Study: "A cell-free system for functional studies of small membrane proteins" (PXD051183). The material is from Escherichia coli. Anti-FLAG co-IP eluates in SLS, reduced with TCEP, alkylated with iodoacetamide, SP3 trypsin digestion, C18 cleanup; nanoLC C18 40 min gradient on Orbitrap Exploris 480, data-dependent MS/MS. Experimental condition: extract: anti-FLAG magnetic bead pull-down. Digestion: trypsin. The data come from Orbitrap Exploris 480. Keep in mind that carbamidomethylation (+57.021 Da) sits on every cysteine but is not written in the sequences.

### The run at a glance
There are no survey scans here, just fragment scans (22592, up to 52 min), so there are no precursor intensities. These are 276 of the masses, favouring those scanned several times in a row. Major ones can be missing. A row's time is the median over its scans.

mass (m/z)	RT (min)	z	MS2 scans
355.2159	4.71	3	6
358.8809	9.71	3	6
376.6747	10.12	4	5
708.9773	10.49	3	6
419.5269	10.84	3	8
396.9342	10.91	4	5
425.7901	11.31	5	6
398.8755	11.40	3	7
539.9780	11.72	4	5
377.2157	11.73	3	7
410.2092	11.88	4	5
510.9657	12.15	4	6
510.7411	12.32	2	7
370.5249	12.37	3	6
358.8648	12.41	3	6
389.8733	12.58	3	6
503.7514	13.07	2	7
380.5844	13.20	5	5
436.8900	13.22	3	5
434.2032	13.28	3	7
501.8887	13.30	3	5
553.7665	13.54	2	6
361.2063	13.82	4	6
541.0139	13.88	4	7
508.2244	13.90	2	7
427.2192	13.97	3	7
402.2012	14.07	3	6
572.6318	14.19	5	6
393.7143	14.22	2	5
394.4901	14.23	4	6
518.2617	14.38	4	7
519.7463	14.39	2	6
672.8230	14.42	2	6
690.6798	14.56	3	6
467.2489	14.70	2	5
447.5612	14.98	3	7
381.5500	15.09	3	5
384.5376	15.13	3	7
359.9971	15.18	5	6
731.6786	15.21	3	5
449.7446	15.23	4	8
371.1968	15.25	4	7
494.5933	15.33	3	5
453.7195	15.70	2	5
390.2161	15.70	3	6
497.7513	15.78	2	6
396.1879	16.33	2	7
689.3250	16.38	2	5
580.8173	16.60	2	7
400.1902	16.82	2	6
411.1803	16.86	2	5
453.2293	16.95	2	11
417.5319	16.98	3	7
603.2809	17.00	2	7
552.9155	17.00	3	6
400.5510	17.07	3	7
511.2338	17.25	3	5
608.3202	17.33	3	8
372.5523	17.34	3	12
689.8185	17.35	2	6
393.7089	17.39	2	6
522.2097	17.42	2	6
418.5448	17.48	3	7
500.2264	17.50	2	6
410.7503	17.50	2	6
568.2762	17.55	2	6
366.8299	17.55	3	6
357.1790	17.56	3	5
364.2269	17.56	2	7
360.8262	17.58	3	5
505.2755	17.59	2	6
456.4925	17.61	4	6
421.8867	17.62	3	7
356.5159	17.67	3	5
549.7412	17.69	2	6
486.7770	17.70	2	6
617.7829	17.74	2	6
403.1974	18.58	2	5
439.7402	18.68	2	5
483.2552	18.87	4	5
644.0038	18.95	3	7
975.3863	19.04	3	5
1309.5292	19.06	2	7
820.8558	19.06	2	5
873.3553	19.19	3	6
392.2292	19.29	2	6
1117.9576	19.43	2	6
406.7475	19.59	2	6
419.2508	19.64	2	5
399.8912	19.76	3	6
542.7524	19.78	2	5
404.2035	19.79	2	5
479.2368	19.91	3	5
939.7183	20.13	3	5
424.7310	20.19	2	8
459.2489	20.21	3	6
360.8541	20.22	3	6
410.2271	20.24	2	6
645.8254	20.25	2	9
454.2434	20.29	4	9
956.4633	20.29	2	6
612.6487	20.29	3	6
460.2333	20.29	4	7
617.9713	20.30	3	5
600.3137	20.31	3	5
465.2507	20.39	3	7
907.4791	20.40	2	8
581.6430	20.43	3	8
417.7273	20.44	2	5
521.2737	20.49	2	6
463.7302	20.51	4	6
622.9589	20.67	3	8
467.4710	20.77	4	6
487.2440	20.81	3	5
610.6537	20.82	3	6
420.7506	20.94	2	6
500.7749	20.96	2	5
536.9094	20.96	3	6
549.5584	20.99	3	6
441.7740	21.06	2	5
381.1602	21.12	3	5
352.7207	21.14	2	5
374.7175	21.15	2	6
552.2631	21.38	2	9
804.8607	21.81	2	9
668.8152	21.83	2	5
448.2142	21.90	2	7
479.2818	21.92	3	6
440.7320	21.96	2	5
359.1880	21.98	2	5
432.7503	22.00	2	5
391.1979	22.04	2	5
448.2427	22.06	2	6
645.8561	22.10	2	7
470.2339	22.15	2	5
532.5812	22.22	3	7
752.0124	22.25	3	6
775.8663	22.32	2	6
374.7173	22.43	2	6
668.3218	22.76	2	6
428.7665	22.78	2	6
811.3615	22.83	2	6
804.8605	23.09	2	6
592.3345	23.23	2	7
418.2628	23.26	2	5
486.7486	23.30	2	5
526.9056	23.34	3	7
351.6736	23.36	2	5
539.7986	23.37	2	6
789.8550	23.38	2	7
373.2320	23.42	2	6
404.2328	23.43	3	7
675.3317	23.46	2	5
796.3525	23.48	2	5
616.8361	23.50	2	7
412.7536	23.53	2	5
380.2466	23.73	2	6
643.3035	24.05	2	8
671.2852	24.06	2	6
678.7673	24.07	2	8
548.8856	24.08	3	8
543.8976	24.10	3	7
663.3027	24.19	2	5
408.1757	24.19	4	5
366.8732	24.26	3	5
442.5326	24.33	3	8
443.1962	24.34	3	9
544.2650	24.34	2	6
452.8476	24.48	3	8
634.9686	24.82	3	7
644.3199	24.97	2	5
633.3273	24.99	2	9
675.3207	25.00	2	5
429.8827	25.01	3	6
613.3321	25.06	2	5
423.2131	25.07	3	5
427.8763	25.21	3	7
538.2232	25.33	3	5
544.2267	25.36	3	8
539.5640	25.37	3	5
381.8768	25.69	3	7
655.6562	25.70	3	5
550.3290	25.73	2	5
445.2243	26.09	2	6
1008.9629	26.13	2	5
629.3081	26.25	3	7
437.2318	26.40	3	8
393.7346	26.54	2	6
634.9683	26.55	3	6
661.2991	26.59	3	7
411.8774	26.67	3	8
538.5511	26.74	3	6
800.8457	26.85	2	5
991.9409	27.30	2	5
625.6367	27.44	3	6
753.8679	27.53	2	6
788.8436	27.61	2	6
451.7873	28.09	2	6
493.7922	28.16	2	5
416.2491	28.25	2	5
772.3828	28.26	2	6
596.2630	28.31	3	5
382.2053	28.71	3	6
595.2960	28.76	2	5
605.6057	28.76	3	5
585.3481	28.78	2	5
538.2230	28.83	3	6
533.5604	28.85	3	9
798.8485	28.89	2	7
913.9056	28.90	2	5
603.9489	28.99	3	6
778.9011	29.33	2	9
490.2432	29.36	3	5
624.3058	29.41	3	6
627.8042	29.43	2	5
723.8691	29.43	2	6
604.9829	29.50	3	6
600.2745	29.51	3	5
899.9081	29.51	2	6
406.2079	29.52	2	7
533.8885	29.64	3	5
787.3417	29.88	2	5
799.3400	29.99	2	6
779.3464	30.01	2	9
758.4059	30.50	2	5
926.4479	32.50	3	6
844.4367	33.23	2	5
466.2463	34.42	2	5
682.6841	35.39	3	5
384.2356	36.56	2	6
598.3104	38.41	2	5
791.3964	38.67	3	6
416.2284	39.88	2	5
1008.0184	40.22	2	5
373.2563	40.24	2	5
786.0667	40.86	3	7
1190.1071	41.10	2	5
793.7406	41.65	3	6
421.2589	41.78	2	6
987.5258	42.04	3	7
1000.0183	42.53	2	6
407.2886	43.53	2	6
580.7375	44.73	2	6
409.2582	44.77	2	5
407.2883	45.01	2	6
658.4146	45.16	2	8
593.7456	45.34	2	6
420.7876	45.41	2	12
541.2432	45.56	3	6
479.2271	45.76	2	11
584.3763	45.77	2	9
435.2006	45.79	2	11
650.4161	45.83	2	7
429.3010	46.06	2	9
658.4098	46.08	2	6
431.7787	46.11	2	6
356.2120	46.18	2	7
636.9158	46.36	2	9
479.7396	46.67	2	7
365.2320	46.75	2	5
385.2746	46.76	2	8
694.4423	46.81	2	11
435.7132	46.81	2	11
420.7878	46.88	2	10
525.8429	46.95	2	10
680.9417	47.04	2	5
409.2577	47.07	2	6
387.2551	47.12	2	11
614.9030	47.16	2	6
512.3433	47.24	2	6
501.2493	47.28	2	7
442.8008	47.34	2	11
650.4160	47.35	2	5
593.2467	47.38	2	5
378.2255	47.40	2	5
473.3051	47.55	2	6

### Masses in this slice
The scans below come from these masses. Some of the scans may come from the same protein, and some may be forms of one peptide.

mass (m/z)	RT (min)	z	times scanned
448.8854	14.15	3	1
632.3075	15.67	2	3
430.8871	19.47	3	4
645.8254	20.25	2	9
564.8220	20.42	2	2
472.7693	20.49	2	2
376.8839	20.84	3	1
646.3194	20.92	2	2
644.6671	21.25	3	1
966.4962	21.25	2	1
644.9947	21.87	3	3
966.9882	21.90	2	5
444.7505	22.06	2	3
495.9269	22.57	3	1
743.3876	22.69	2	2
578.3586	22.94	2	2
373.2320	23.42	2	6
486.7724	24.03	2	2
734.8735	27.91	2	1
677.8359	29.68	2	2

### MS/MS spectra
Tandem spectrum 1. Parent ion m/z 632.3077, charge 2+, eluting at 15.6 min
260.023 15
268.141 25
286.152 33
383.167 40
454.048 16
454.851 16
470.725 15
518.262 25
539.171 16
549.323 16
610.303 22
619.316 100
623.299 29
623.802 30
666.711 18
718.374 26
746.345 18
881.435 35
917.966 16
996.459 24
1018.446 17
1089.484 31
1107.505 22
Labelled peaks:
ion	m/z
b2	268.141
b3	383.167
y5	518.262
y6	619.316
prec-H2O++	623.299
prec-H2O++ isotope	623.802
y7	718.374
b6	746.345
y8	881.435
y9	996.459
b9	1018.446
b10	1089.484
Putative IDs:
1. [Gln->pyro-Glu]-QRDYVTANSAR [0.99]

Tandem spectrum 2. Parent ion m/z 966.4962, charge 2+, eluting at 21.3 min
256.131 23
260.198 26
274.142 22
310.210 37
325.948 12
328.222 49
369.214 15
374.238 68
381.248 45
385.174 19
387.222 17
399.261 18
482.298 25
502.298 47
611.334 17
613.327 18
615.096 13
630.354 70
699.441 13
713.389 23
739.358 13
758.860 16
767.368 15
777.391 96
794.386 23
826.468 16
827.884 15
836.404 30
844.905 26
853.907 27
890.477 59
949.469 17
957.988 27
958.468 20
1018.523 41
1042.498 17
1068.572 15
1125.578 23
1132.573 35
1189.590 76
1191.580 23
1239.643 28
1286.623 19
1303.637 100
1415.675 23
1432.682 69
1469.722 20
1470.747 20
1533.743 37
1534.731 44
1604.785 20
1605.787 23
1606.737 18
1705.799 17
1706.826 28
Labelled peaks:
ion	m/z
y2	260.198
b3-H2O	310.210
b3	328.222
y3	374.238
b4-H2O	381.248
internal-ITAT	387.222
b4	399.261
b5-H2O	482.298
y4	502.298
b6-H2O	611.334
y5-NH3	613.327
y5	630.354
y6-CH4SO	713.389
y13-NH3++	758.860
y13++	767.368
y6	777.391
y14-NH3++	794.386
y15-NH3++	844.905
y7	890.477
prec-NH3++	957.988
y8	1018.523
b10	1042.498
y9-CH4SO	1068.572
y9	1132.573
y10	1189.590
y11-CH4SO	1239.643
y11-NH3	1286.623
y11	1303.637
y12-NH3	1415.675
y12	1432.682
y13-CH4SO	1469.722
y13	1533.743
y14	1604.785
y14 isotope	1605.787
y15	1705.799
Putative IDs:
1. LITATENGNQLM[Oxidation]QQNIK [0.99]

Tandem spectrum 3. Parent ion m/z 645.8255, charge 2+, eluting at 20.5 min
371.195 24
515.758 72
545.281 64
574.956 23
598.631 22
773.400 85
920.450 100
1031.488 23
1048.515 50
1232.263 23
Labelled peaks:
ion	m/z
b3	371.195
y8-H2O++	515.758
y4	545.281
y6	773.400
y7	920.450
y8-NH3	1031.488
y8	1048.515
Putative IDs:
1. LEQFEVNQQR [0.90]

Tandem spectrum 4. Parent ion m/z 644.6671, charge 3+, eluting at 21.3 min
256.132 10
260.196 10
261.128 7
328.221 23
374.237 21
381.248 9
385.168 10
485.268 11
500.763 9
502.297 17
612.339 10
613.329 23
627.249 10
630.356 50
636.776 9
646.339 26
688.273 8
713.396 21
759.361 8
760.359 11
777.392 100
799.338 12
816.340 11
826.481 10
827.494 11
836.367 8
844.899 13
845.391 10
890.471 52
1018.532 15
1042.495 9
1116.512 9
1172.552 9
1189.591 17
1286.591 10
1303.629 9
Same neutral mass as scan 2, in a different charge state and at about the same time. Shared peaks include scan 2's y3, y4, y5, y6, y7, y8, y10 and y11.
Labelled peaks:
ion	m/z
y2	260.196
b3	328.221
y3	374.237
b4-H2O	381.248
y4-NH3	485.268
y4	502.297
y5-NH3	613.329
y5	630.356
y6-CH4SO	713.396
y6-NH3	760.359
y6	777.392
y15-NH3++	844.899
y7	890.471
y8	1018.532
y10-NH3	1172.552
y10	1189.591
y11-NH3	1286.591
y11	1303.629
Putative IDs:
1. LITATENGNQLM[Oxidation]QQNIK [0.99]

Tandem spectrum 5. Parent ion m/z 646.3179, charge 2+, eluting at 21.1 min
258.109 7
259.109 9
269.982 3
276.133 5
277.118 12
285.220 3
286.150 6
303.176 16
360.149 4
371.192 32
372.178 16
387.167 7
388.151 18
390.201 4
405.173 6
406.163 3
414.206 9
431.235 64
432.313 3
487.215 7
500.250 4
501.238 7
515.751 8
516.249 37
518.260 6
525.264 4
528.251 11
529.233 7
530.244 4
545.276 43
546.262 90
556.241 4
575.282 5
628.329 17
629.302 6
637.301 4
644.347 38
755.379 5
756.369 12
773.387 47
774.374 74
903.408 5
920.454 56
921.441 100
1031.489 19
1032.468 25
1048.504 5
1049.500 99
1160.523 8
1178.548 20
Against scan 3, this peptide measures about 0.98 Da heavier. Shared peaks include that scan's b3. Moved by the same mass: scan 3's y4 to 546.262, y6 to 774.374, y7 to 921.441, y8 to 1049.500.
Labelled peaks:
ion	m/z
internal-EQ	258.109
internal-FE-H2O	259.109
internal-QF	276.133
internal-FE	277.118
y2-NH3	286.150
y2	303.176
b3	371.192
internal-EQF-H2O	387.167
internal-EQF	405.173
y3-NH3	414.206
y3	431.235
b4-H2O	500.250
b4-NH3	501.238
y8-H2O++	516.249
b4	518.260
y4-H2O	528.251
y4-NH3	529.233
y4	546.262
y6-H2O	756.369
y6	774.374
y7	921.441
y8-H2O	1031.489
y8-NH3	1032.468
y8	1049.500
y9-H2O	1160.523
y9	1178.548
Putative IDs:
1. LEQFEVN[Deamidated]QQR [0.90]

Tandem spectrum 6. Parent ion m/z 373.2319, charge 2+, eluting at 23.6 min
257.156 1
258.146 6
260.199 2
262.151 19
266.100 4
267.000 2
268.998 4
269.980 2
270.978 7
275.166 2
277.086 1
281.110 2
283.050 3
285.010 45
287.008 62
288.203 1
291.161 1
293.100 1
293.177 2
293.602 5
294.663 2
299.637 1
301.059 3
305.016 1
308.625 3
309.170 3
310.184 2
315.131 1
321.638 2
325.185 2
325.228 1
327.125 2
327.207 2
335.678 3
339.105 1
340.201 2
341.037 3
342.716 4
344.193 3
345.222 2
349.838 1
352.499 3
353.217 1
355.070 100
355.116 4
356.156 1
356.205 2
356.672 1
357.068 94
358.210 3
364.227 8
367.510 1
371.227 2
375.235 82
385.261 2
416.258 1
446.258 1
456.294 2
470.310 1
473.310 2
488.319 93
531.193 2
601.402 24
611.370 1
Labelled peaks:
ion	m/z
b3	258.146
y2	262.151
b4-H2O	353.217
y3-NH3	358.210
prec-H2O++	364.227
b4	371.227
y3	375.235
y4-H2O	470.310
y4	488.319
y5	601.402
Putative IDs:
1. GSLLLSR [0.75]
2. something unlisted [0.25]

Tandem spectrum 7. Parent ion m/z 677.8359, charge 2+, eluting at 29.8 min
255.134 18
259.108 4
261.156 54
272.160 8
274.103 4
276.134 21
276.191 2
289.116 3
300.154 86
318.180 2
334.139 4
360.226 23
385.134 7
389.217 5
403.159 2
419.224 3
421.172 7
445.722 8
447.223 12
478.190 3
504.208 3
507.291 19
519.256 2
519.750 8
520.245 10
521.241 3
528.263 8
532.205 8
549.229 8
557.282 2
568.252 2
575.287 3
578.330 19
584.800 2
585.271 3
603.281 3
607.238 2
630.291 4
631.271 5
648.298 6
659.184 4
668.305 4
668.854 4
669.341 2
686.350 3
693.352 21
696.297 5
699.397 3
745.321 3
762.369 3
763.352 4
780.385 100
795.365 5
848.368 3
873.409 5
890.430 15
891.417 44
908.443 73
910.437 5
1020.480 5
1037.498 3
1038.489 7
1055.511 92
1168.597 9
Labelled peaks:
ion	m/z
y2	261.156
a3	272.160
internal-SDA	274.103
internal-FQ	276.134
b3	300.154
internal-AFV	318.180
internal-DAF	334.139
y3	360.226
internal-LFQ	389.217
internal-SDAF	421.172
y8-H2O++	445.722
b4	447.223
internal-FQSD	478.190
y4	507.291
y9-H2O++	519.256
y9-NH3++	519.750
y9++	528.263
b5	575.287
y5	578.330
y10++	584.800
y6	693.352
y7-H2O	762.369
y7-NH3	763.352
y7	780.385
b8	848.368
y8-H2O	890.430
y8-NH3	891.417
y8	908.443
y9-H2O	1037.498
y9-NH3	1038.489
y9	1055.511
y10	1168.597
Putative IDs:
1. DALFQSDAFVNK [0.99]

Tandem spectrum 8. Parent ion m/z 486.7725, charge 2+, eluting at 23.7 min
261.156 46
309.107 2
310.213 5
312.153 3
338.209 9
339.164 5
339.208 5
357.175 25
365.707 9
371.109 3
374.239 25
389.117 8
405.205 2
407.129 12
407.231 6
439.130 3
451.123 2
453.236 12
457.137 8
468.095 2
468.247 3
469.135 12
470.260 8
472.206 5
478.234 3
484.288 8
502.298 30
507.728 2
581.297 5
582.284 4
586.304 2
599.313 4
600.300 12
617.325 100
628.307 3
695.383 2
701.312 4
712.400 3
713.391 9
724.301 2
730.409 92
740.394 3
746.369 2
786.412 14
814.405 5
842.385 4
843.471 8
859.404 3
Labelled peaks:
ion	m/z
y2	261.156
b3-H2O	338.209
internal-LDQ	357.175
y6++	365.707
y3	374.239
b4-H2O	453.236
internal-LLDQ	470.260
y4-H2O	484.288
y4	502.298
b5-H2O	581.297
b5-NH3	582.284
y5-NH3	600.300
y5	617.325
y6-NH3	713.391
y6	730.409
Putative IDs:
1. ELLDQLNK [0.99]

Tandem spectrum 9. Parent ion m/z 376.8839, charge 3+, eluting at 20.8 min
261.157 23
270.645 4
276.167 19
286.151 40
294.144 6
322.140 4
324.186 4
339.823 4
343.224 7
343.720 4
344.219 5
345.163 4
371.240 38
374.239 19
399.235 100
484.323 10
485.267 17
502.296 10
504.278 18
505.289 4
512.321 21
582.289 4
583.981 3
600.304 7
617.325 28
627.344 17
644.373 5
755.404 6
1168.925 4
Compared with scan 8, this peptide measures about 156.10 Da heavier. Shared peaks include scan 8's y2, y3, y4 and y5.
Labelled peaks:
ion	m/z
y2	261.157
b2	286.151
a3	371.240
y3	374.239
b3	399.235
a4	484.323
y4-NH3	485.267
y4	502.296
b4	512.321
y5-NH3	600.304
y5	617.325
b5	627.344
b6	755.404
Putative IDs:
1. RELLDQLNK [0.99]

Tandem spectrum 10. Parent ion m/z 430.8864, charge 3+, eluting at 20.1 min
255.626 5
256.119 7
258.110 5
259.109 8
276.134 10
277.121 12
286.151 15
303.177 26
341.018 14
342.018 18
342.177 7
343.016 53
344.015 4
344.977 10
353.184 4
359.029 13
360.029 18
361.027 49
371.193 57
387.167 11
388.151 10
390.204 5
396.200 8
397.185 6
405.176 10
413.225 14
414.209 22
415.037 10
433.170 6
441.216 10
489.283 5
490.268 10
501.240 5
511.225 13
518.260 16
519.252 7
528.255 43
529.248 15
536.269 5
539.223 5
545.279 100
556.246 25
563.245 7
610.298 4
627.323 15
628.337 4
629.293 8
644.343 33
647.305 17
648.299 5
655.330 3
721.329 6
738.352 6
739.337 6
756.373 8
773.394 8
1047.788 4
The same neutral mass as scan 3, at another charge and at about the same time. The peaks in common include scan 3's b3, y4 and y6.
Labelled peaks:
ion	m/z
internal-EQ	258.110
internal-FE-H2O	259.109
internal-QF	276.134
internal-FE	277.121
y2-NH3	286.151
y2	303.177
internal-VNQ	342.177
b3-H2O	353.184
b3	371.193
internal-EQF-H2O	387.167
internal-EQF	405.176
y3-H2O	413.225
y3-NH3	414.209
a4	490.268
b4-NH3	501.240
b4	518.260
y4-NH3	528.255
y4	545.279
y5-NH3	627.323
b5-H2O	629.293
y5	644.343
b5	647.305
y6-NH3	756.373
y6	773.394
Putative IDs:
1. LEQFEVNQQR [0.99]

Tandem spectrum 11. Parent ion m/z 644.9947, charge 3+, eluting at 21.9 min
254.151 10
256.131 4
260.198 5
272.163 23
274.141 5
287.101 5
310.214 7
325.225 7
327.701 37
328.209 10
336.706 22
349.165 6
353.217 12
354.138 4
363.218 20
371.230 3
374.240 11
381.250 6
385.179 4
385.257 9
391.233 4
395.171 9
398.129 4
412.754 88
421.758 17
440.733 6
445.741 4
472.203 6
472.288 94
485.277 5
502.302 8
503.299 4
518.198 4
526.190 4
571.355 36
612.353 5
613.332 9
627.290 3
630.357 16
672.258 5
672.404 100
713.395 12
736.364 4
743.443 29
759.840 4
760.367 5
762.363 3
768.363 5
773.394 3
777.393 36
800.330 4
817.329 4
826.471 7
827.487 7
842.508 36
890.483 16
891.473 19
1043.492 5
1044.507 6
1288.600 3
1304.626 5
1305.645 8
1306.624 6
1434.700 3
Against scan 4, the neutral mass is about 0.98 Da heavier. Recurring here: scan 4's y2, y3, y4, y5, y6 and y7. Shifted by that mass: scan 4's y11 to 1304.626.
Labelled peaks:
ion	m/z
y2	260.198
b3-H2O	310.214
y3	374.240
b4-H2O	381.250
y7++	445.741
y4-NH3	485.277
y4	502.302
y5-NH3	613.332
y5	630.357
y6-CH4SO	713.395
y6-NH3	760.367
y6	777.393
y7	890.483
b10	1043.492
y11	1304.626
Putative IDs:
1. LITATEN[Deamidated]GNQLM[Oxidation]QQNIK [0.80]
2. LITATENGN[Deamidated]QLM[Oxidation]QQNIK [0.10]

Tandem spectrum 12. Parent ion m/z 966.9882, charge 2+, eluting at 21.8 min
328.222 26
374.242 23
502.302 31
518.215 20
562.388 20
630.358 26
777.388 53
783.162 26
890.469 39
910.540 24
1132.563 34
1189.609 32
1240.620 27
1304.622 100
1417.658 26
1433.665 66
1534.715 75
Against scan 4, this peptide measures about 0.98 Da heavier. Recurring here: that scan's b3, y3, y4, y5, y6, y7 and y10. Shifted by that mass: scan 4's y11 to 1304.622.
Labelled peaks:
ion	m/z
b3	328.222
y3	374.242
y4	502.302
y5	630.358
y6	777.388
y7	890.469
y9	1132.563
y10	1189.609
y11-CH4SO	1240.620
y11	1304.622
y12	1433.665
y13	1534.715
Putative IDs:
1. LITATEN[Deamidated]GNQLM[Oxidation]QQNIK [0.98]

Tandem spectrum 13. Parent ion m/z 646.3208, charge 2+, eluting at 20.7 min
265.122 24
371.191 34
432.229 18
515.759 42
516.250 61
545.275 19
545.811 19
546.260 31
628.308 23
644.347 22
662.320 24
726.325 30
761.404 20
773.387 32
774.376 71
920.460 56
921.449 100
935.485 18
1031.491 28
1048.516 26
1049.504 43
Labelled peaks:
ion	m/z
b3	371.191
y8-H2O++	515.759
y8-NH3++	516.250
y4	545.275
y5	644.347
y6	773.387
y7	920.460
y8-NH3	1031.491
y8	1048.516
Putative IDs:
1. LEQFEVNQQR as its M+1 isotope [0.35]
2. LEQFEVNQ[Deamidated]QR [0.15]
3. LEQFEVNQQ[Deamidated]R [0.15]
4. LEQFEVN[Deamidated]QQR [0.15]
5. something unlisted [0.20]

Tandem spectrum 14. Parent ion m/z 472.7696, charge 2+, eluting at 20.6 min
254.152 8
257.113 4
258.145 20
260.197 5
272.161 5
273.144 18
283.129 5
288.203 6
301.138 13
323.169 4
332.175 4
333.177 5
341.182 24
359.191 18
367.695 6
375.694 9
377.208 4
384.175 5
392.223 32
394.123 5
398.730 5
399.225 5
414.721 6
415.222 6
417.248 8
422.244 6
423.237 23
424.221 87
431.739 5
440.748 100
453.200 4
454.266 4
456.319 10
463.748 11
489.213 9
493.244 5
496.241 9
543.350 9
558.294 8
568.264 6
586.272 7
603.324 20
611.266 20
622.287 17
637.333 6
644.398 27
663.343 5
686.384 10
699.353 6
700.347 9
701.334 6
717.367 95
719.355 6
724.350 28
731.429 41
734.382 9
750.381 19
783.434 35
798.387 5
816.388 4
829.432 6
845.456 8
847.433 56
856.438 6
Labelled peaks:
ion	m/z
y5++	359.191
y6-NH3++	414.721
y3	417.248
y6++	423.237
y4	603.324
y5-H2O	699.353
y5-NH3	700.347
y5	717.367
y6	845.456
Putative IDs:
1. VKNWLER [0.90]

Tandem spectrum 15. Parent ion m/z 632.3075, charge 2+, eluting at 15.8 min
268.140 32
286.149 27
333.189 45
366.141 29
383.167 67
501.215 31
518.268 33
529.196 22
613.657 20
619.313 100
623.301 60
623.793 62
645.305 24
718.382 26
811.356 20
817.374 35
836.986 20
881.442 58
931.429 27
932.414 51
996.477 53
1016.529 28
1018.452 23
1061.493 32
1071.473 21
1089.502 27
The same precursor as scan 1 and at about the same time. The peaks in common include scan 1's b3, b9, b10, y5, y6, y7, y8 and y9.
Labelled peaks:
ion	m/z
b2	268.140
y3	333.189
b3-NH3	366.141
b3	383.167
b9-NH3++	501.215
y5	518.268
b4-NH3	529.196
y6	619.313
prec-H2O++	623.301
prec-NH3++	623.793
b5	645.305
y7	718.382
b7	817.374
y8	881.442
b8	931.429
y9	996.477
b9	1018.452
b10-H2O	1071.473
b10	1089.502
Putative IDs:
1. [Gln->pyro-Glu]-QRDYVTANSAR [0.99]

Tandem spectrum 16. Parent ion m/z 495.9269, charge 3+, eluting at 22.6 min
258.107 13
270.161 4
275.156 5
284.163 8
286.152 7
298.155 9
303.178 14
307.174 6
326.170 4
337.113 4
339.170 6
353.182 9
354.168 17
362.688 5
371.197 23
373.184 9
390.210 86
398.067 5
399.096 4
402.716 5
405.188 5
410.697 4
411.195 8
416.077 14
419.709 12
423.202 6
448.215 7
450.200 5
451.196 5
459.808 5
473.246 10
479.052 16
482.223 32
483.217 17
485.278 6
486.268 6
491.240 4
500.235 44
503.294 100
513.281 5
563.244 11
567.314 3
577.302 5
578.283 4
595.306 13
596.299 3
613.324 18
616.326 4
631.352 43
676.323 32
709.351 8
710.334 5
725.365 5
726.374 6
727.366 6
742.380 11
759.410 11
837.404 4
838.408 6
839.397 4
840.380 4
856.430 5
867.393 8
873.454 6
Labelled peaks:
ion	m/z
b2	258.107
y2-NH3	286.152
y2	303.178
y5-H2O++	307.174
b3-H2O	353.182
b3-NH3	354.168
b3	371.197
y3-NH3	373.184
y3	390.210
b4-H2O	482.223
y4-H2O	485.278
y4-NH3	486.268
b4	500.235
y4	503.294
b5-H2O	595.306
b5-NH3	596.299
b5	613.324
y5	631.352
b6-H2O	709.351
b6-NH3	710.334
b6	727.366
y6-NH3	742.380
y6	759.410
b7-H2O	837.404
y7-NH3	856.430
y7	873.454
Putative IDs:
1. QELEINQQLSQR [0.99]

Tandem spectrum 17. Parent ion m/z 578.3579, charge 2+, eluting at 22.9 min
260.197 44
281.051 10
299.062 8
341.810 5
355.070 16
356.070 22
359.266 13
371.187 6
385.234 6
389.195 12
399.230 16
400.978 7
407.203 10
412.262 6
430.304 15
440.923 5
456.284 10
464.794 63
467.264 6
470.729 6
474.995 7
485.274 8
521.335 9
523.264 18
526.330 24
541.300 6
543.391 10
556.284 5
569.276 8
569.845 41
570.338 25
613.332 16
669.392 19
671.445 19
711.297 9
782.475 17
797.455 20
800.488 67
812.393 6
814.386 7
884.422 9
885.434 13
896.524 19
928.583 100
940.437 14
Labelled peaks:
ion	m/z
y2	260.197
y3	359.266
b7++	399.230
y4	430.304
y8-NH3++	456.284
y8++	464.794
b4-H2O	467.264
b4	485.274
y9++	521.335
y5	543.391
prec-NH3++	569.845
b5	613.332
y6	671.445
y7-H2O	782.475
b7	797.455
y7	800.488
b8	896.524
y8	928.583
Putative IDs:
1. NIKEQIAVLK [0.99]

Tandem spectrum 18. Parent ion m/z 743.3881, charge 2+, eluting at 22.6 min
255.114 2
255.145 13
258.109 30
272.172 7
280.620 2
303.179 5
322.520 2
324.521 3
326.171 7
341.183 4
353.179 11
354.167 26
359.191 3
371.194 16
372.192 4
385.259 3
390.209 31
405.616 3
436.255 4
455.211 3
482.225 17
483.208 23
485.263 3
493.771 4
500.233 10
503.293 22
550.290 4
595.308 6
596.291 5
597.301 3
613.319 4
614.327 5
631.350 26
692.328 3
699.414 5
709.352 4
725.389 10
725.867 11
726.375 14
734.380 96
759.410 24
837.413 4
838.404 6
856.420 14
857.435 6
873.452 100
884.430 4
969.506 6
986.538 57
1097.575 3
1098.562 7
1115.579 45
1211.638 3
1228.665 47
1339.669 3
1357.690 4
Same neutral mass as scan 16, in a different charge state and at about the same time. Recurring here: scan 16's b4, b5, y2, y3, y4, y5, y6 and y7.
Labelled peaks:
ion	m/z
b2	258.109
y2	303.179
b3-H2O	353.179
b3-NH3	354.167
b3	371.194
y3	390.209
b4-H2O	482.225
b4-NH3	483.208
y8-NH3++	485.263
y8++	493.771
b4	500.233
y4	503.293
b5-H2O	595.308
b5-NH3	596.291
b5	613.319
y5-NH3	614.327
y5	631.350
b6-H2O	709.352
prec-H2O++	734.380
y6	759.410
b7-H2O	837.413
y7-NH3	856.420
y7	873.452
y8-NH3	969.506
y8	986.538
y9-H2O	1097.575
y9-NH3	1098.562
y9	1115.579
y10-NH3	1211.638
y10	1228.665
Putative IDs:
1. QELEINQQLSQR [0.99]

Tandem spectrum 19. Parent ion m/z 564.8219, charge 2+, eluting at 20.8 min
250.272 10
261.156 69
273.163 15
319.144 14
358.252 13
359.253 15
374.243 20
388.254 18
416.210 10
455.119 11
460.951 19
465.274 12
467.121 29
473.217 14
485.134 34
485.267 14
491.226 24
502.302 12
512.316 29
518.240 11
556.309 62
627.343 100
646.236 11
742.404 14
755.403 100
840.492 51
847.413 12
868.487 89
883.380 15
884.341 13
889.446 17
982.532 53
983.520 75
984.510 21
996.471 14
The same neutral mass as scan 9, at another charge and at about the same time. Recurring here: that scan's b4, b5, b6, y2, y3 and y4.
Labelled peaks:
ion	m/z
y2	261.156
y3	374.243
y4-NH3	485.267
y4	502.302
b4	512.316
prec-NH3++	556.309
b5	627.343
b6	755.403
a7	840.492
b7	868.487
b8	982.532
Putative IDs:
1. RELLDQLNK [0.99]

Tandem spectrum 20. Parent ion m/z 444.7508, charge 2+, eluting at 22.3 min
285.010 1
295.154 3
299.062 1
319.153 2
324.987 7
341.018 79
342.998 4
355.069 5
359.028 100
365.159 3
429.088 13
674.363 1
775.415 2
Labelled peaks:
ion	m/z
y5	674.363
y6	775.415
Putative IDs:
1. ITVNWQK [0.90]

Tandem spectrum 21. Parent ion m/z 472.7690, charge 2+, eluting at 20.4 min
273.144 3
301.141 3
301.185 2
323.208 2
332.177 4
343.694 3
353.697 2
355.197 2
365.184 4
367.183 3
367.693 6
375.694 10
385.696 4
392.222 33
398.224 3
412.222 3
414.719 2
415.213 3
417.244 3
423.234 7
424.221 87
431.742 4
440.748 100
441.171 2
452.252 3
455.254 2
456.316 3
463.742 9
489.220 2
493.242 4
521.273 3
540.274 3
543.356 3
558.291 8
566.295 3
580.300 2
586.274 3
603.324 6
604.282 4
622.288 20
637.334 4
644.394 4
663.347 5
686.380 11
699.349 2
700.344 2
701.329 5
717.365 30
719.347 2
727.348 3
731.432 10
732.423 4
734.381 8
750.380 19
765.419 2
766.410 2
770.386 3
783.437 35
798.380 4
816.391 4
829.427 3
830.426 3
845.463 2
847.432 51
The same precursor as scan 14 and at about the same time. Shared peaks include scan 14's y3, y4, y5, y6 and y6++.
Labelled peaks:
ion	m/z
y6-NH3++	414.719
y3	417.244
y6++	423.234
y4	603.324
y5-H2O	699.349
y5-NH3	700.344
y5	717.365
y6	845.463
Putative IDs:
1. VKNWLER [0.90]

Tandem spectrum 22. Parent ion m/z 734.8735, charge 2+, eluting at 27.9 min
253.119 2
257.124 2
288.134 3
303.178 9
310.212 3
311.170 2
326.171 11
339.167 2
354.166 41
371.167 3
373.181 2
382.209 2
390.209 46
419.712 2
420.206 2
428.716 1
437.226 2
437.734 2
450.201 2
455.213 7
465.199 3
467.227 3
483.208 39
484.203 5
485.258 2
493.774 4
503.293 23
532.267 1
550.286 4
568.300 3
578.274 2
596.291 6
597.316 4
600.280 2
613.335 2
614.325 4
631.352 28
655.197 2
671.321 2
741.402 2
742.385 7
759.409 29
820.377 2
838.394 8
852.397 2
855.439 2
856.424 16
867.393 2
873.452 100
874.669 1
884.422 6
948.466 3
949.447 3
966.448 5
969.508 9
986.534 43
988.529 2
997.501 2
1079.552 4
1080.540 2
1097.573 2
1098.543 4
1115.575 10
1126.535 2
Against scan 16, this peptide measures about 17.03 Da lighter. Shared peaks include scan 16's y2, y3, y4, y5, y6 and y7. Moved by the same mass: scan 16's b3 to 354.166, b4 to 483.208, b5 to 596.291.
Labelled peaks:
ion	m/z
internal-QQ	257.124
y2	303.178
a3	326.171
b3	354.166
internal-NQQ	371.167
y3-NH3	373.181
y3	390.209
y7-NH3++	428.716
y7++	437.226
a4	455.213
b4-H2O	465.199
b4	483.208
y8-NH3++	485.258
y8++	493.774
y4	503.293
a5	568.300
b5	596.291
y5-H2O	613.335
y5-NH3	614.325
y5	631.352
y6-H2O	741.402
y6-NH3	742.385
y6	759.409
b7-H2O	820.377
b7	838.394
y7-H2O	855.439
y7-NH3	856.424
y7	873.452
b8	966.448
y8-NH3	969.508
y8	986.534
y9-H2O	1097.573
y9-NH3	1098.543
y9	1115.575
Putative IDs:
1. [Gln->pyro-Glu]-QELEINQQLSQR [0.99]

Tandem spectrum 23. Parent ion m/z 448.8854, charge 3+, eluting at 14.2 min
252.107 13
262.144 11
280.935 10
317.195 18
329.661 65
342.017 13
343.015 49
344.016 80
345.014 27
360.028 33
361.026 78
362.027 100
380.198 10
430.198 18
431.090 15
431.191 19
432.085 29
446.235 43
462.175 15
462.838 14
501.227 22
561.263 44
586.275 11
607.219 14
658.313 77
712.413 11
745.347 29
Labelled peaks:
ion	m/z
y3	317.195
y6++	329.661
b4	430.198
y4	446.235
b5	501.227
y5	561.263
y6	658.313
y7	745.347
Putative IDs:
1. TAQEAVSPDEAAR [0.99]

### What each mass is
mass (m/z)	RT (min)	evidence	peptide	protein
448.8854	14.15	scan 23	TAQEAVSPDEAAR	mscK
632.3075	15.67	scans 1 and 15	[Gln->pyro-Glu]-QRDYVTANSAR	mscK
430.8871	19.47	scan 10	LEQFEVNQQR	mscK
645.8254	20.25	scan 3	LEQFEVNQQR	mscK
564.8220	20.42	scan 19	RELLDQLNK	mscK
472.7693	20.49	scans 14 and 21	VKNWLER	mscK
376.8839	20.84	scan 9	RELLDQLNK	mscK
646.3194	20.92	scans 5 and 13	LEQFEVN[Deamidated]QQR	mscK
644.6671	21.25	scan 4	LITATENGNQLM[Oxidation]QQNIK	mscK
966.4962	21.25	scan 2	LITATENGNQLM[Oxidation]QQNIK	mscK
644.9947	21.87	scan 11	LITATEN[Deamidated]GNQLM[Oxidation]QQNIK (uncertain)	mscK
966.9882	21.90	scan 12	LITATEN[Deamidated]GNQLM[Oxidation]QQNIK	mscK
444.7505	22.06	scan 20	ITVNWQK	mscK
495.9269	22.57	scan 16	QELEINQQLSQR	mscK
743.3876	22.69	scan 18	QELEINQQLSQR	mscK
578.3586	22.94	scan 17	NIKEQIAVLK	mscK
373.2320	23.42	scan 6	GSLLLSR (uncertain)	mscK, if the peptide is right
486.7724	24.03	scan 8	ELLDQLNK	mscK
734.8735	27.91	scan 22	[Gln->pyro-Glu]-QELEINQQLSQR	mscK
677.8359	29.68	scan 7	DALFQSDAFVNK	mscK

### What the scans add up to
- Scans 1, 2, 3, 4, 5, 7, 8, 9, 10, 11, 12, 14, 15, 16, 17, 18, 19, 20, 21, 22 and 23: 11 peptides of Mechanosensitive channel MscK (mscK, P77338). These scans cover residues 235-245, 268-280, 289-324, 331-340, 374-395, 420-428 and 492-498 of its 1120 residues. Scans 6 and 13 may belong here too.